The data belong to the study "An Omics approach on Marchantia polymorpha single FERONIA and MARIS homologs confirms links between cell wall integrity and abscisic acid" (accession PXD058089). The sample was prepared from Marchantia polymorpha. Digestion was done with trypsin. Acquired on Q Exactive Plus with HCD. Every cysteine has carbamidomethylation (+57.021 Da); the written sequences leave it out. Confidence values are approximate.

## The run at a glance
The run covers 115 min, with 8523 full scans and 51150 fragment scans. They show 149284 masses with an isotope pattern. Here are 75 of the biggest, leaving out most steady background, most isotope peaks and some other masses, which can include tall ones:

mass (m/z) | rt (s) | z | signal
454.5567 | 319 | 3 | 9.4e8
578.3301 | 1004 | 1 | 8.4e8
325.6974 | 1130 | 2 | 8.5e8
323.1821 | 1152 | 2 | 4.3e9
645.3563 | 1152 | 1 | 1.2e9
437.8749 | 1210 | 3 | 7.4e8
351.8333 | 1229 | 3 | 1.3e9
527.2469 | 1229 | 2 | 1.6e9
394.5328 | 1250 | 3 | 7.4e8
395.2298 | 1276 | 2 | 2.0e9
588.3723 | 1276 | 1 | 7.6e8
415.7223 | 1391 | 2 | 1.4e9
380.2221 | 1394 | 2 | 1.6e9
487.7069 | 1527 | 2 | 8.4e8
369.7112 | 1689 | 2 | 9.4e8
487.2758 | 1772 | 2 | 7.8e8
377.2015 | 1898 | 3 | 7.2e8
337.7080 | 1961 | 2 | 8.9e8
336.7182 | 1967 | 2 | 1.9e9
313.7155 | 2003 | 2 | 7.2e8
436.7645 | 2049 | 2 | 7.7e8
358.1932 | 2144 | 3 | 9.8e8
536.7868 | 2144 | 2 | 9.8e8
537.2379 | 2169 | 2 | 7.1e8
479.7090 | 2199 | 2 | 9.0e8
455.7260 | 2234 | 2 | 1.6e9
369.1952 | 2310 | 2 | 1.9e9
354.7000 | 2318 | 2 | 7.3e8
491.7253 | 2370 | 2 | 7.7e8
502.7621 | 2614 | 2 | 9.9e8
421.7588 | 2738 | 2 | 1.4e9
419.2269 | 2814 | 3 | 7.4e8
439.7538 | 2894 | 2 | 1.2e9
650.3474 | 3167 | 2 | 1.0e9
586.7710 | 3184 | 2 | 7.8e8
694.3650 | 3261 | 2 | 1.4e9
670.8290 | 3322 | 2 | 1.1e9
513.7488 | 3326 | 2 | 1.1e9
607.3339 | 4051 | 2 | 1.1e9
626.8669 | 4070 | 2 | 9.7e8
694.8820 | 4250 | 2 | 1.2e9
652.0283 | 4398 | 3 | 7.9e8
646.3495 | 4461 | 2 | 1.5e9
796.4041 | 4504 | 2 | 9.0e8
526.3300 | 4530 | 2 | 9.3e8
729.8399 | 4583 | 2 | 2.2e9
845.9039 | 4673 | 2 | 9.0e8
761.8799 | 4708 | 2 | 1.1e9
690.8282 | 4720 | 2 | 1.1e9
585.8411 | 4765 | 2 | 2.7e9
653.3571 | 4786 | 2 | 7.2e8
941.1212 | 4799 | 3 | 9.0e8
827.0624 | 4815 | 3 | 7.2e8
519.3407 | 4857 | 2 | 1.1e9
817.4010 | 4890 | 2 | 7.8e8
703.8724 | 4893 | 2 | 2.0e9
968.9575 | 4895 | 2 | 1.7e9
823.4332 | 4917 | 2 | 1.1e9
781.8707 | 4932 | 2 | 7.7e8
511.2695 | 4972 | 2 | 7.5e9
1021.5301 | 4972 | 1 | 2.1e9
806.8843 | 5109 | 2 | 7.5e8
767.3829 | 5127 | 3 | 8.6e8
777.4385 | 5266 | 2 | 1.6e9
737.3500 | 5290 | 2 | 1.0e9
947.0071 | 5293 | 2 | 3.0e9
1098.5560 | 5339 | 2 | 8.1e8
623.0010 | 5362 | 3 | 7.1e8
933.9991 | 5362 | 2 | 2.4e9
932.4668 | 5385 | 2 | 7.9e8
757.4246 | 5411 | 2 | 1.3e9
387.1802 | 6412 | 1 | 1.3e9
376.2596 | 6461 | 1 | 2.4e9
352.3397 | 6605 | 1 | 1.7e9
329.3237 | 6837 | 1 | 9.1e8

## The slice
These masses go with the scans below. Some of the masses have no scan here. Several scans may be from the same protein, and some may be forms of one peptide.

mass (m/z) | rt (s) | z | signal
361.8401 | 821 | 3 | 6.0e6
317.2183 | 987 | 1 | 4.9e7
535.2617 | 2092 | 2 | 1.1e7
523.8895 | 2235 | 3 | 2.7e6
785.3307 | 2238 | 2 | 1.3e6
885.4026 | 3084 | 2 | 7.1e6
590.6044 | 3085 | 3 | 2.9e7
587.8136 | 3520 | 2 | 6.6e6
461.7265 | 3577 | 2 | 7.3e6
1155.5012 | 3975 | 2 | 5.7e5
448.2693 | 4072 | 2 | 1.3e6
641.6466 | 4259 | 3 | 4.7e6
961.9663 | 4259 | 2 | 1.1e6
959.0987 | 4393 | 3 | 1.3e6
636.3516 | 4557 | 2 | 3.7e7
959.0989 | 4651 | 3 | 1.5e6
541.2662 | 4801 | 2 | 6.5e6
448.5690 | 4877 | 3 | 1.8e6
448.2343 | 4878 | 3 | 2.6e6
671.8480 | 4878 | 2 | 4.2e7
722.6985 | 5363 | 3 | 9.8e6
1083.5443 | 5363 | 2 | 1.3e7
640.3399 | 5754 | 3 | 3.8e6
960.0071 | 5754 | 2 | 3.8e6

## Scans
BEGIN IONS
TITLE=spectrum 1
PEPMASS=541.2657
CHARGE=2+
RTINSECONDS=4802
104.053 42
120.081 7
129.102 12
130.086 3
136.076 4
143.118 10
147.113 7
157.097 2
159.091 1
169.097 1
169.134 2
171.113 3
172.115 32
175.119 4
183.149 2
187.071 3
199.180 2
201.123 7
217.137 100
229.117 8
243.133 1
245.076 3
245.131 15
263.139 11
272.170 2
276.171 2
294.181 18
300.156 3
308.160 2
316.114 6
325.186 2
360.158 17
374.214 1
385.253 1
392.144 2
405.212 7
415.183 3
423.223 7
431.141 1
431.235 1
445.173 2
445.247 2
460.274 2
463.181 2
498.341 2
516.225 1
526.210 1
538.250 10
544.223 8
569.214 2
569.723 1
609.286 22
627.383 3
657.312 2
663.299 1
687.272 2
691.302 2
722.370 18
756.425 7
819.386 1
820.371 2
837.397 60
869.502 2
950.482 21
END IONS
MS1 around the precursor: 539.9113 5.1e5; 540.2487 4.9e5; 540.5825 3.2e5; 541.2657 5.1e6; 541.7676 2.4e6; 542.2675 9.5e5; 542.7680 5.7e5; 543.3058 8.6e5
Possible peptides:
  MLDIADEFK (firm)
Protein: Coatomer subunit gamma (AXG93_2839s1150, A0A176VDS9)
Ion assignments:
imm. M	104.053
imm. F	120.081
y1-H2O	129.102
y1-NH3	130.086
y1	147.113
internal AD	187.071
internal LD-CO	201.123
a2	217.137
internal LD	229.117
internal DE	245.076
b2	245.131
y2-H2O	276.171
y2	294.181
internal DIA	300.156
internal ADE	316.114
b3	360.158
internal DEF	392.144
y3-H2O	405.212
internal DIAD	415.183
y3	423.223
internal ADEF	463.181
y4	538.250
y5	609.286
y6	722.370
y7-H2O	819.386
y7-NH3	820.371
y7	837.397
y8	950.482

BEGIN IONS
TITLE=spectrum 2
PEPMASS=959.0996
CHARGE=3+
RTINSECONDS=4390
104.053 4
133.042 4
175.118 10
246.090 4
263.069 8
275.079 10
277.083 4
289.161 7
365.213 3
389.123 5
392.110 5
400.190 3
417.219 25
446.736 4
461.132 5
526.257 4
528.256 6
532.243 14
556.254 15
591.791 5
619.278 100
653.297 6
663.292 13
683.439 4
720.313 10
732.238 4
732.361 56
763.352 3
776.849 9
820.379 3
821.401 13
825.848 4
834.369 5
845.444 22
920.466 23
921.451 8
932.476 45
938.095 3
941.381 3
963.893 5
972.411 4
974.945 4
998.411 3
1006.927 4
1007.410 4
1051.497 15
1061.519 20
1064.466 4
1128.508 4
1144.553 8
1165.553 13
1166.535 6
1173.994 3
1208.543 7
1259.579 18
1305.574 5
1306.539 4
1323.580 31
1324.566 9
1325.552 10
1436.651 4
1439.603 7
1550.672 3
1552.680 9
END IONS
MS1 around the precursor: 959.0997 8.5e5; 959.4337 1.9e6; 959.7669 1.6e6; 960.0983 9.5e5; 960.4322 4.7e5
Possible peptides:
  VAM[+15.9949]THPPAVMNCNIDM[+15.9949]ESLISDQNR (firm)
Protein: Coatomer subunit gamma (AXG93_2839s1150, A0A176VDS9)
Ion assignments:
imm. M	104.053
imm. C(cam)	133.042
y1	175.118
internal MN	246.090
internal DM[+15.9949]	263.069
internal NC	275.079
internal M[+15.9949]E	277.083
y2	289.161
internal NCN	389.123
internal DM[+15.9949]E	392.110
y3-NH3	400.190
y3	417.219
b10 2+	526.257
a5	528.256
y4	532.243
b5	556.254
y5	619.278
b6	653.297
b12 2+	663.292
b13 2+	720.313
y6	732.361
b14 2+	776.849
b8	821.401
b15-NH3 2+	825.848
b15 2+	834.369
y7	845.444
b9	920.466
y8	932.476
b17-NH3 2+	963.893
b17 2+	972.411
b18-H2O 2+	1006.927
b18-NH3 2+	1007.410
b10	1051.497
y9	1061.519
y10-CH4SO	1144.553
b11	1165.553
y10	1208.543
y11-CH4SO	1259.579
y11-H2O	1305.574
y11-NH3	1306.539
y11	1323.580
y12	1436.651
b13	1439.603
b14	1552.680

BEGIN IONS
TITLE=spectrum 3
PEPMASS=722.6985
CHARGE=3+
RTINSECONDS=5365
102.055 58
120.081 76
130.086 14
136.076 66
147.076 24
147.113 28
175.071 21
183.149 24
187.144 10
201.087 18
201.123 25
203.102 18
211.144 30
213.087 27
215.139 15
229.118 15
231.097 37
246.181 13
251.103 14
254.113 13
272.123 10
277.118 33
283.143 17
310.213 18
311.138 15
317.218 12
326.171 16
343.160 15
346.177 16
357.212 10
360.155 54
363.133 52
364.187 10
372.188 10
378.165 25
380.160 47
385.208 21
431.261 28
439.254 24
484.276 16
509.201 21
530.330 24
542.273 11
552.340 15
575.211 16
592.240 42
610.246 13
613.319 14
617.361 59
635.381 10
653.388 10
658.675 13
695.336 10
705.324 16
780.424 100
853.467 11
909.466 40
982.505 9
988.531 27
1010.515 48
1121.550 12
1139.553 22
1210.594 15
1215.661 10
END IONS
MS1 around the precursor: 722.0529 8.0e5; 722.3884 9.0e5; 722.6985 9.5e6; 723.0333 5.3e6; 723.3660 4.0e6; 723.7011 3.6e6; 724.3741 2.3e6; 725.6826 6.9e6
Possible peptides:
  SSPLVELTEAETEYSVNAVK (firm)
Protein: Coatomer subunit gamma (AXG93_2839s1150, A0A176VDS9)
Ion assignments:
imm. E	102.055
y1-NH3	130.086
imm. Y	136.076
a2	147.076
y1	147.113
b2	175.071
y2	246.181
b3-H2O	254.113
b3	272.123
internal PLV	310.213
y3	317.218
a4	357.212
internal SVNA	372.188
b4	385.208
y4	431.261
internal PLVE	439.254
b5	484.276
y5	530.330
internal PLVEL	552.340
b6	613.319
y6	617.361
internal PLVELT	653.388
y7	780.424
y8	909.466
y9	1010.515
y10-H2O	1121.550
y10	1139.553
y11	1210.594

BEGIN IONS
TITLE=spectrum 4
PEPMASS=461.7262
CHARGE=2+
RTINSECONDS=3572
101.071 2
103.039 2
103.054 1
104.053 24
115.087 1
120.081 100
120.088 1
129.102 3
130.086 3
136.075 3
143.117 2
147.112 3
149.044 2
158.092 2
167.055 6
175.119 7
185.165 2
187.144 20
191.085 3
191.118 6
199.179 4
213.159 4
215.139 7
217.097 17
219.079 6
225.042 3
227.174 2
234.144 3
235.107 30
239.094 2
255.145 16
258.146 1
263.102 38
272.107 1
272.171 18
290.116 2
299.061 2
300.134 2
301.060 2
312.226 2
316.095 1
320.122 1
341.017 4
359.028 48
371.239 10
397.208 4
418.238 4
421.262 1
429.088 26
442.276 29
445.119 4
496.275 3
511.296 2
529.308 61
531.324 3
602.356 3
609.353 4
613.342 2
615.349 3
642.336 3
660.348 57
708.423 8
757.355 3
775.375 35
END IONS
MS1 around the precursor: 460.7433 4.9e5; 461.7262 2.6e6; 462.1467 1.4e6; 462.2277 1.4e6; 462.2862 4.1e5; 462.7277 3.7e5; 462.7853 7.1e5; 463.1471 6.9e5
Possible peptides:
  FDMSAVPR (firm)
Protein: Coatomer subunit gamma (AXG93_2839s1150, A0A176VDS9)
Ion assignments:
imm. M	104.053
imm. F	120.081
y1-NH3	158.092
y1	175.119
internal MS-CO	191.085
internal MS	219.079
a2	235.107
y2-NH3	255.145
internal SAV	258.146
b2	263.102
internal MSA-H2O	272.107
y2	272.171
internal MSA	290.116
y3	371.239
y4	442.276
y5-H2O	511.296
y5	529.308
y6-H2O	642.336
y6	660.348
y7	775.375

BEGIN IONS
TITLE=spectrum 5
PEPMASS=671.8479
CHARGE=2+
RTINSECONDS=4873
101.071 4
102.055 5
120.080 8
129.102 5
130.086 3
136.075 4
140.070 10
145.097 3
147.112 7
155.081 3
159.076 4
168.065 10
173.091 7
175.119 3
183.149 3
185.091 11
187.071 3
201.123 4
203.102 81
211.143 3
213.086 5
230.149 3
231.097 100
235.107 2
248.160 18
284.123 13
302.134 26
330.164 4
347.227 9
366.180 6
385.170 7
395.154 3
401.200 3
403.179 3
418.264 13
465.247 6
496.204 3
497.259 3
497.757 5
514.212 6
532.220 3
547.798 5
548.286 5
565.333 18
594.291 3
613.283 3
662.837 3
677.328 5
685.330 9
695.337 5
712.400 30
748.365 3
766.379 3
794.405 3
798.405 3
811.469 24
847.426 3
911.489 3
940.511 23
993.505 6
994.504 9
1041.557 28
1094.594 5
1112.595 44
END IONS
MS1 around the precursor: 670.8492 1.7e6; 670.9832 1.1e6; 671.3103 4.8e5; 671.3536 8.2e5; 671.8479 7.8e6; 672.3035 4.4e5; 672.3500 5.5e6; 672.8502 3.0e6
Possible peptides:
  TEATEVFFAVTK (firm)
Protein: Coatomer subunit gamma (AXG93_2839s1150, A0A176VDS9)
Ion assignments:
imm. E	102.055
imm. F	120.080
y1-H2O	129.102
y1-NH3	130.086
internal AT-CO	145.097
y1	147.112
internal AT-H2O	155.081
internal AT	173.091
internal VT	201.123
a2	203.102
b2-H2O	213.086
y2-H2O	230.149
b2	231.097
y2	248.160
b3-H2O	284.123
b3	302.134
internal TEV	330.164
y3	347.227
internal FFA	366.180
b4-H2O	385.170
internal ATEV	401.200
b4	403.179
y4	418.264
internal VFFA	465.247
b5-H2O	514.212
b5	532.220
y10-H2O 2+	547.798
y10-NH3 2+	548.286
y5	565.333
b6-H2O	613.283
precursor-H2O 2+	662.837
y6	712.400
y7	811.469
y8	940.511
y9	1041.557
y10-H2O	1094.594
y10	1112.595

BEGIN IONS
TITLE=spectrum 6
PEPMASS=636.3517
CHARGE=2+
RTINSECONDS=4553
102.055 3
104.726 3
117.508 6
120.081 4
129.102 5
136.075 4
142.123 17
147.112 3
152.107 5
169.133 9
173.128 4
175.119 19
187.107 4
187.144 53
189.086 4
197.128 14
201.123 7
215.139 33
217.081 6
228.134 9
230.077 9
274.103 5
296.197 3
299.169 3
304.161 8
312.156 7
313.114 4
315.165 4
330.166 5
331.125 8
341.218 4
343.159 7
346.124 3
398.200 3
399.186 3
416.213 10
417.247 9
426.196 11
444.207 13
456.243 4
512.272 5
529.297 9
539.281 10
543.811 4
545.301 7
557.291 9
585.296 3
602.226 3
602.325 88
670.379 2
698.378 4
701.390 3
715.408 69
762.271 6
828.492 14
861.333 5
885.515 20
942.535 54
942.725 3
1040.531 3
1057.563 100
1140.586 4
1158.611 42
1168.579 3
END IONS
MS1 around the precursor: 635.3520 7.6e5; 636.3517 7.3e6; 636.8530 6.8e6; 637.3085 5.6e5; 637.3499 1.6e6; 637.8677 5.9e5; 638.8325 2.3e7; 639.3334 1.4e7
Possible peptides:
  ITDGGLLGQIER (firm)
Protein: Coatomer subunit gamma (AXG93_2839s1150, A0A176VDS9)
Ion assignments:
imm. E	102.055
y1	175.119
a2	187.144
internal TD-CO	189.086
b2-H2O	197.128
b2	215.139
internal TD	217.081
internal GGL	228.134
internal DGG	230.077
internal TDG	274.103
internal LGQ	299.169
y2	304.161
b3-H2O	312.156
b3	330.166
internal TDGG	331.125
internal GGLL	341.218
internal DGGL	343.159
a5	416.213
y3	417.247
b5-H2O	426.196
b5	444.207
a6	529.297
b6-H2O	539.281
y4	545.301
b6	557.291
y5-NH3	585.296
y5	602.325
b7	670.379
y6-NH3	698.378
y6	715.408
y7	828.492
y8	885.515
y9	942.535
y10-NH3	1040.531
y10	1057.563
y11	1158.611

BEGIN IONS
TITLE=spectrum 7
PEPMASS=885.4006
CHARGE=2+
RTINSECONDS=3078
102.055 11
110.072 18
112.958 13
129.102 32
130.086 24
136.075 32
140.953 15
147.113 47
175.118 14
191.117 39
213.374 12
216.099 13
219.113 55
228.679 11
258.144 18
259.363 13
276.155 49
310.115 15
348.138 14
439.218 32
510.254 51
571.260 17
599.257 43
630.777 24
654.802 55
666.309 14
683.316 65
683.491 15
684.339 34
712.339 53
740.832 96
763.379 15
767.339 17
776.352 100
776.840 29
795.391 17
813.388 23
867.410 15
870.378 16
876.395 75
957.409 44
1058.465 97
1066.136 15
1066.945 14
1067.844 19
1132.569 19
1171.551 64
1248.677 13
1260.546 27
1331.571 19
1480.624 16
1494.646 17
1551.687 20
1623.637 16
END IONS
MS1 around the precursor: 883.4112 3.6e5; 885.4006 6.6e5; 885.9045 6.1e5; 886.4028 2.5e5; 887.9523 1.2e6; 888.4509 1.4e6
Possible peptides:
  AFAN[+0.9840]GHLTSSASDAYEK (firm)
Protein: Coatomer subunit gamma (AXG93_2839s1150, A0A176VDS9)
Ion assignments:
imm. E	102.055
imm. H	110.072
y1-H2O	129.102
y1-NH3	130.086
imm. Y	136.075
y1	147.113
a2	191.117
b2	219.113
y2-H2O	258.144
y2	276.155
internal N[+0.9840]GH	310.115
y3	439.218
y4	510.254
a6	571.260
b6	599.257
b13 2+	630.777
y12 2+	654.802
y13 2+	683.316
b7	712.339
y14 2+	740.832
y15-H2O 2+	767.339
y15 2+	776.352
b8	813.388
y8	870.378
precursor-H2O 2+	876.395
y9	957.409
y10	1058.465
y11	1171.551
b13	1260.546
b14	1331.571
b15	1494.646
y15	1551.687

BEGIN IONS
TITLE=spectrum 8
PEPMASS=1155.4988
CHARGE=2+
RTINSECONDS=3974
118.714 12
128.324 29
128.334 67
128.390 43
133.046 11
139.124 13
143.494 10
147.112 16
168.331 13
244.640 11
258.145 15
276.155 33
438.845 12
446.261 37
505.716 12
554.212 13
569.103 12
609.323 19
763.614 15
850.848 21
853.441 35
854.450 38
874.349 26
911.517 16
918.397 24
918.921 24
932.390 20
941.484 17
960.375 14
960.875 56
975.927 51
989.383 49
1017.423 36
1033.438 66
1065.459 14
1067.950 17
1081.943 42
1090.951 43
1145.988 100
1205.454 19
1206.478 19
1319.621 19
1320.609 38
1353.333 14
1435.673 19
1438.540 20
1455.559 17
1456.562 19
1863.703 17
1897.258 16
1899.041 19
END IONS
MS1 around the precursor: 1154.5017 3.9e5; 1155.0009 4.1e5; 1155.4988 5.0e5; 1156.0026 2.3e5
Possible peptides:
  KDDDREDDSEYSPFYGIEK selected as M+2 (firm)
Protein: Coatomer subunit gamma (AXG93_2839s1150, A0A176VDS9)
Ion assignments:
y1	147.112
y2-H2O	258.145
y2	276.155
y4	446.261
y5	609.323
y7	853.441
y7 iso1	854.450
b7	874.349
b16 2+	960.375
b16 2+ iso1	960.875
b8	989.383
y18-NH3 2+	1081.943
precursor-NH3 2+	1145.988
b10	1205.454
y11	1319.621
b12-NH3	1438.540
b12	1455.559
b12 iso1	1456.562

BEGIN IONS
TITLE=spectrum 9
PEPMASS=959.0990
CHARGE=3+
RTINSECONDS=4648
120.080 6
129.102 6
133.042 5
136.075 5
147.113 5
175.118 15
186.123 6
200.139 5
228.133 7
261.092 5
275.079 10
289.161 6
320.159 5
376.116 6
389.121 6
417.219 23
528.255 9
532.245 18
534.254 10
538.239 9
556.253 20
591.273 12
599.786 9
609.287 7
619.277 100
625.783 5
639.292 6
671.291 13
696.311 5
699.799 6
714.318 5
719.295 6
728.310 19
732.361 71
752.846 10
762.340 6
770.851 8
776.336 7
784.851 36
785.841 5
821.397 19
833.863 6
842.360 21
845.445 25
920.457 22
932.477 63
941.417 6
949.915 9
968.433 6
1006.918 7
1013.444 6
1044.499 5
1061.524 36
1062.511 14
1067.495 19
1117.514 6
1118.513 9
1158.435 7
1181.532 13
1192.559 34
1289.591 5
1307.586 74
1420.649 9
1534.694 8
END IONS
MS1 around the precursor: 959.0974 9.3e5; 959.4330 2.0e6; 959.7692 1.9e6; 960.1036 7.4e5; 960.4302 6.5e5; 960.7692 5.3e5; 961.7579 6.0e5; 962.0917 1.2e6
The same precursor as scan 2, but 4 min later. A modification may sit on another residue here, which would move the fragments between the two sites. Shared peaks include that scan's y2, y3, y4, y5, y6, y7, y8 and y9.
Possible peptides:
  VAM[+15.9949]THPPAVM[+15.9949]NCNIDMESLISDQNR (firm)
Protein: Coatomer subunit gamma (AXG93_2839s1150, A0A176VDS9)
Ion assignments:
imm. C(cam)	133.042
y1	175.118
internal NI-CO	200.139
internal NI	228.133
internal NC	275.079
y2	289.161
internal DME	376.116
internal NCN	389.121
y3	417.219
a5	528.255
y4	532.245
b10 2+	534.254
b5-H2O	538.239
b5	556.253
b11 2+	591.273
y5	619.277
b12 2+	671.291
b13 2+	728.310
y6	732.361
b14-NH3 2+	776.336
b14 2+	784.851
b8	821.397
b15 2+	842.360
y7	845.445
b9	920.457
y8	932.477
b18-H2O 2+	1006.918
y9-NH3	1044.499
y9	1061.524
b10	1067.495
b11	1181.532
y10	1192.559
y11	1307.586

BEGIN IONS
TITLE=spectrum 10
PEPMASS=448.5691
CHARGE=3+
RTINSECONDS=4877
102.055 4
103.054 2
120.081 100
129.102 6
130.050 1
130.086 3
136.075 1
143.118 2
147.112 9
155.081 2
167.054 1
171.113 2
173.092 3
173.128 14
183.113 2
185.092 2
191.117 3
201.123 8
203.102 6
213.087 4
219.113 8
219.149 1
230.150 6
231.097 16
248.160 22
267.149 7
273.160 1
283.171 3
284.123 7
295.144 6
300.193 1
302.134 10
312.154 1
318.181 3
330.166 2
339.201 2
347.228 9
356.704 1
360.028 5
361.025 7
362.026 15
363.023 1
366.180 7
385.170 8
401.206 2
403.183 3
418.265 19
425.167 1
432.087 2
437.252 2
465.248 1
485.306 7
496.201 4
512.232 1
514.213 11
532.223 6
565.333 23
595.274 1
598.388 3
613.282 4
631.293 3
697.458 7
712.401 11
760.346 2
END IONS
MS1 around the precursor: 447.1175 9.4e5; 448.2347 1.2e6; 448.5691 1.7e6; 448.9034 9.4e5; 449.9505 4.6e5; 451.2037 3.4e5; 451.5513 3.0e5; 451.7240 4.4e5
Possible peptides:
  TEATEVFFAVTK selected as M+1 (firm)
Protein: Coatomer subunit gamma (AXG93_2839s1150, A0A176VDS9)
Ion assignments:
imm. E	102.055
imm. F	120.081
y1-H2O	129.102
y1-NH3	130.086
internal AV-CO	143.118
y1	147.112
internal AT-H2O	155.081
internal AV	171.113
internal AT	173.092
internal FA-CO	191.117
y4-NH3 2+	201.123
a2	203.102
b2-H2O	213.087
internal FA	219.113
y2-H2O	230.150
b2	231.097
y2	248.160
internal FF-CO	267.149
y5 2+	283.171
b3-H2O	284.123
internal FF	295.144
b3	302.134
internal TEV-H2O	312.154
internal FAV	318.181
internal TEV	330.166
y3	347.228
y6 2+	356.704
internal FFA	366.180
b4-H2O	385.170
b4	403.183
y4	418.265
internal VFFA	465.248
b5-H2O	514.213
b5	532.223
y5	565.333
b6-H2O	613.282
b6	631.293
y6	712.401
b7-H2O	760.346

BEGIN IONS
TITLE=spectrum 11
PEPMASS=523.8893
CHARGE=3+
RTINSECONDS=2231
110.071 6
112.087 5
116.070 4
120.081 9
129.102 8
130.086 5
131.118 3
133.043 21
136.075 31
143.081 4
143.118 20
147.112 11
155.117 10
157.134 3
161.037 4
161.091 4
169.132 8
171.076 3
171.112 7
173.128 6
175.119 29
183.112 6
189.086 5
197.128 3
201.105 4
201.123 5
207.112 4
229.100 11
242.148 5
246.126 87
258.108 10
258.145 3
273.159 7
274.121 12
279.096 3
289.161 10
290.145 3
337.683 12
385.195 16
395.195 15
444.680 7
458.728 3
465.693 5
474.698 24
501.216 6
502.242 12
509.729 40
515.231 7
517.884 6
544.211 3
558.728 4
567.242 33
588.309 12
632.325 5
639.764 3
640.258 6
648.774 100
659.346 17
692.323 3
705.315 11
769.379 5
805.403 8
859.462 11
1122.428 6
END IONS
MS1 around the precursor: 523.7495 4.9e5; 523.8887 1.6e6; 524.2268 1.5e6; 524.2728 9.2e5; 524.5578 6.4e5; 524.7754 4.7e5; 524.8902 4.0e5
Possible peptides:
  CLYDNDDEVRDR (firm)
Protein: Coatomer subunit gamma (AXG93_2839s1150, A0A176VDS9)
Ion assignments:
imm. R-NH3	112.087
a1	133.043
imm. Y	136.075
y1	175.119
a2	246.126
y4 2+	273.159
b2	274.121
internal YD	279.096
y2	290.145
y5 2+	337.683
y6 2+	395.195
y8-NH3 2+	501.216
y8 2+	509.729
precursor-H2O 3+	517.884
y9-NH3 2+	558.728
y9 2+	567.242
y10-H2O 2+	639.764
y10-NH3 2+	640.258
y10 2+	648.774
y11 2+	705.315

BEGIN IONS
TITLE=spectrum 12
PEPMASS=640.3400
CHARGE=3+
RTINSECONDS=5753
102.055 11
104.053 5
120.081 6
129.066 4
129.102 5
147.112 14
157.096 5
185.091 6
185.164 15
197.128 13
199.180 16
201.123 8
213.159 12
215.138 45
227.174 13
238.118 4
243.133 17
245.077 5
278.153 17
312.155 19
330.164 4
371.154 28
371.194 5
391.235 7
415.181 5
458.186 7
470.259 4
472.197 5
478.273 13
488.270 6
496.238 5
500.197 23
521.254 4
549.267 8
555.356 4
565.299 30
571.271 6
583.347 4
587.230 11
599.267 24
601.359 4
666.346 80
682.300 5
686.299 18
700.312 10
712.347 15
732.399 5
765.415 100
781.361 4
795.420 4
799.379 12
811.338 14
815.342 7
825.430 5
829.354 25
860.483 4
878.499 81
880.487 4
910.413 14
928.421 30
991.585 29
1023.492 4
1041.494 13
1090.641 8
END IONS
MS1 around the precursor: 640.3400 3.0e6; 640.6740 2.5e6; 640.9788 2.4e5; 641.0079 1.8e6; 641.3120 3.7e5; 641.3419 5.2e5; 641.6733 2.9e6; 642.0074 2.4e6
Possible peptides:
  EISPSADEVIIVTSSLMK (firm)
Protein: Coatomer subunit gamma (AXG93_2839s1150, A0A176VDS9)
Ion assignments:
a1	102.055
imm. M	104.053
y1-H2O	129.102
y1	147.112
internal SP-CO	157.096
internal SP	185.091
internal VI-CO	185.164
internal II-CO	199.180
internal IS	201.123
internal VI	213.159
a2	215.138
internal II	227.174
b2	243.133
internal DE	245.077
y2	278.153
b3-H2O	312.155
b3	330.164
internal PSAD	371.154
y3	391.235
internal ADEV	415.181
y4	478.273
b5-H2O	496.238
internal PSADE	500.197
y5	565.299
internal PSADEV	599.267
y6	666.346
b7-H2O	682.300
b7	700.312
y7	765.415
y15 2+	795.420
b8-H2O	811.338
b8	829.354
y8-H2O	860.483
y8	878.499
b9-H2O	910.413
b9	928.421
y9	991.585
b10-H2O	1023.492
y10	1090.641

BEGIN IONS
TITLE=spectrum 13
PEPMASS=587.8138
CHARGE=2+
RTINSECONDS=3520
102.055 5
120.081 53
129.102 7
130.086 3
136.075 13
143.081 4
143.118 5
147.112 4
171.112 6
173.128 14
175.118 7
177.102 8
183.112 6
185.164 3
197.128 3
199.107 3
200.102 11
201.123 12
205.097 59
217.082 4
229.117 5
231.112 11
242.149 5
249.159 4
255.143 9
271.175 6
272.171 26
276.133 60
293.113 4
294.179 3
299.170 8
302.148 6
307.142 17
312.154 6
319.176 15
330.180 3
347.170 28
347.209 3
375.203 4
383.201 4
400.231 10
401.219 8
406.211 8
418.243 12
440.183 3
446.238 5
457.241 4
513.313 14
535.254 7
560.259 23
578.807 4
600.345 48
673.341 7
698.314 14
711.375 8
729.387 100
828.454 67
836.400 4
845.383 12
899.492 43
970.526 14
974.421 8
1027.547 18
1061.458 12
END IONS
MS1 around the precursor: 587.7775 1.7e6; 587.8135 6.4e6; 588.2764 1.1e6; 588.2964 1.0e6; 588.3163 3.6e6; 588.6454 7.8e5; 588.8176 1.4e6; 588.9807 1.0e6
Possible peptides:
  FGAAVESLQPR (firm)
Protein: Coatomer subunit gamma (AXG93_2839s1150, A0A176VDS9)
Ion assignments:
imm. E	102.055
imm. F	120.081
internal AA	143.081
internal AV-CO	143.118
internal AV	171.112
y1	175.118
a2	177.102
internal GAA	200.102
b2	205.097
internal ES	217.082
internal VE	229.117
internal LQ	242.149
y2-NH3	255.143
y2	272.171
b3	276.133
internal GAAV	299.170
a4	319.176
b4	347.170
y3-NH3	383.201
y3	400.231
a5	418.243
b5	446.238
y4	513.313
precursor-H2O 2+	578.807
y5	600.345
y6-H2O	711.375
y6	729.387
y7	828.454
y8	899.492
y9	970.526
y10	1027.547
Probable co-eluting peptide: LSEFYEVCK (2+, m/z 587.78): y1 147.112, b2 201.123, y2 307.142, y3 406.211, y4 535.254, y5 698.314, y6 845.383, y7 974.421, y8 1061.458

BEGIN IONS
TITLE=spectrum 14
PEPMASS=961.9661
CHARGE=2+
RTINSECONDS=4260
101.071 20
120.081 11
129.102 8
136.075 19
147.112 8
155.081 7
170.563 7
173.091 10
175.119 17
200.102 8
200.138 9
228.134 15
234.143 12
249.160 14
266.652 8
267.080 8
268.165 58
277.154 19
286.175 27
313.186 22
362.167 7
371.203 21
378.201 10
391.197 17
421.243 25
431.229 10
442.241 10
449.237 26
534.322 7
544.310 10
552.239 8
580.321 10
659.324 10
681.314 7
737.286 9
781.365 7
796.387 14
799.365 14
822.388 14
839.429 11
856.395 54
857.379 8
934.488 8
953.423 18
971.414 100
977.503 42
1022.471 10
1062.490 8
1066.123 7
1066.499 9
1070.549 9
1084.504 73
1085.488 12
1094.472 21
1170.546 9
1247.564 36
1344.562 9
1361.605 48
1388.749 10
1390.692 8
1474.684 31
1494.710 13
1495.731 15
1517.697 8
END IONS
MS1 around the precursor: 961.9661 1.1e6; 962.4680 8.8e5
Possible peptides:
  ATLYLNYLN[+0.9840]GGGNEAHSK (firm)
Protein: Coatomer subunit gamma (AXG93_2839s1150, A0A176VDS9)
Ion assignments:
y1-H2O	129.102
imm. Y	136.075
y1	147.112
b2-H2O	155.081
b2	173.091
internal LN-CO	200.138
internal LN	228.134
y2	234.143
internal LY-CO	249.160
b3-H2O	268.165
internal LY	277.154
b3	286.175
y3	371.203
internal TLY	378.201
internal YLN	391.197
a4	421.243
b4-H2O	431.229
y4	442.241
b4	449.237
b5-H2O	544.310
y13 2+	681.314
y8-H2O	781.365
y8	799.365
b7	839.429
y9	856.395
b8-H2O	934.488
y10	971.414
y11-H2O	1066.499
y11	1084.504
y12	1247.564
y13-NH3	1344.562
y13	1361.605
y14	1474.684

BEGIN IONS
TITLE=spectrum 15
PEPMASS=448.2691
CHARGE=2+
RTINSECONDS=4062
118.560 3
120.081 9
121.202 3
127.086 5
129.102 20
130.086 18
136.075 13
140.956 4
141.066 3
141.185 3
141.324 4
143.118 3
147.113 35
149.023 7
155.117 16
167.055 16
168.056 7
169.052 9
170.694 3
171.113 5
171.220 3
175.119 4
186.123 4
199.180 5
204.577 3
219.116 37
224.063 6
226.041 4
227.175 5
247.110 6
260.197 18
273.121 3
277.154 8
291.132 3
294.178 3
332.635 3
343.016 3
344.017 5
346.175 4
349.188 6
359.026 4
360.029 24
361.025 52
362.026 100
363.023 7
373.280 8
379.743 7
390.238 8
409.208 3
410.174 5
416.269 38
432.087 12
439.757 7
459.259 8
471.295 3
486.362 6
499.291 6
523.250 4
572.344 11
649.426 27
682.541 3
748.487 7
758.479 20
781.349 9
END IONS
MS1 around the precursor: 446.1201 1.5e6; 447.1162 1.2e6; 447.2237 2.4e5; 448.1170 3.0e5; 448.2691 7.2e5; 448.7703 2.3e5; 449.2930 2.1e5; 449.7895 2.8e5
Possible peptides:
  M[+15.9949]VYLIIK (firm)
Protein: Coatomer subunit gamma (AXG93_2839s1150, A0A176VDS9)
Ion assignments:
y1-H2O	129.102
y1-NH3	130.086
imm. Y	136.075
y1	147.113
a2	219.116
b2	247.110
y2	260.197
b3-CH4SO	346.175
y3	373.280
internal YLI	390.238
b3	410.174
precursor-CH4SO 2+	416.269
precursor-NH3 2+	439.757
b4-CH4SO	459.259
y4	486.362
b4	523.250
b5-CH4SO	572.344
y5	649.426
y6	748.487

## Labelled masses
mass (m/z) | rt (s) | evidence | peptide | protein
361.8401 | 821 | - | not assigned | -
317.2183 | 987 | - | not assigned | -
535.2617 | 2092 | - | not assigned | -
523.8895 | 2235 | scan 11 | CLYDNDDEVRDR | Coatomer subunit gamma (A0A176VDS9)
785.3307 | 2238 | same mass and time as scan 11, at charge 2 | CLYDNDDEVRDR | Coatomer subunit gamma (A0A176VDS9)
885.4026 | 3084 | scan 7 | AFAN[+0.9840]GHLTSSASDAYEK | Coatomer subunit gamma (A0A176VDS9)
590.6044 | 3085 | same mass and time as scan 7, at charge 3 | AFAN[+0.9840]GHLTSSASDAYEK | Coatomer subunit gamma (A0A176VDS9)
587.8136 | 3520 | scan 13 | FGAAVESLQPR | Coatomer subunit gamma (A0A176VDS9)
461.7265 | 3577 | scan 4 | FDMSAVPR | Coatomer subunit gamma (A0A176VDS9)
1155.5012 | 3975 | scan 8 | KDDDREDDSEYSPFYGIEK selected as M+2 | Coatomer subunit gamma (A0A176VDS9)
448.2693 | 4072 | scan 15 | M[+15.9949]VYLIIK | Coatomer subunit gamma (A0A176VDS9)
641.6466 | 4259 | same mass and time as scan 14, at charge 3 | ATLYLNYLN[+0.9840]GGGNEAHSK | Coatomer subunit gamma (A0A176VDS9)
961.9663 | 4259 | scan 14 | ATLYLNYLN[+0.9840]GGGNEAHSK | Coatomer subunit gamma (A0A176VDS9)
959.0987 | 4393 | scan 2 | VAM[+15.9949]THPPAVMNCNIDM[+15.9949]ESLISDQNR | Coatomer subunit gamma (A0A176VDS9)
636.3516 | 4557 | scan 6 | ITDGGLLGQIER | Coatomer subunit gamma (A0A176VDS9)
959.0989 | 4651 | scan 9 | VAM[+15.9949]THPPAVM[+15.9949]NCNIDMESLISDQNR | Coatomer subunit gamma (A0A176VDS9)
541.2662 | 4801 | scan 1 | MLDIADEFK | Coatomer subunit gamma (A0A176VDS9)
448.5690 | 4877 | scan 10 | TEATEVFFAVTK selected as M+1 | Coatomer subunit gamma (A0A176VDS9)
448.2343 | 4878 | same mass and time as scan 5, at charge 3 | TEATEVFFAVTK | Coatomer subunit gamma (A0A176VDS9)
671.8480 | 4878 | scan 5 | TEATEVFFAVTK | Coatomer subunit gamma (A0A176VDS9)
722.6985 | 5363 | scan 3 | SSPLVELTEAETEYSVNAVK | Coatomer subunit gamma (A0A176VDS9)
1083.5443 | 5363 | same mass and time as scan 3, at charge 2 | SSPLVELTEAETEYSVNAVK | Coatomer subunit gamma (A0A176VDS9)
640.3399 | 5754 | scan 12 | EISPSADEVIIVTSSLMK | Coatomer subunit gamma (A0A176VDS9)
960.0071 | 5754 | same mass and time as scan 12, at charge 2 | EISPSADEVIIVTSSLMK | Coatomer subunit gamma (A0A176VDS9)

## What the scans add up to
- Scans 1, 2, 3, 4, 5, 6, 7, 8, 9, 10, 11, 12, 13, 14 and 15: 13 peptides of Coatomer subunit gamma (AXG93_2839s1150, A0A176VDS9). These scans cover residues 10-28, 68-79, 91-115, 135-146, 321-345, 375-383, 505-515, 523-552, 580-587, 613-629 and 646-665 of its 891 residues.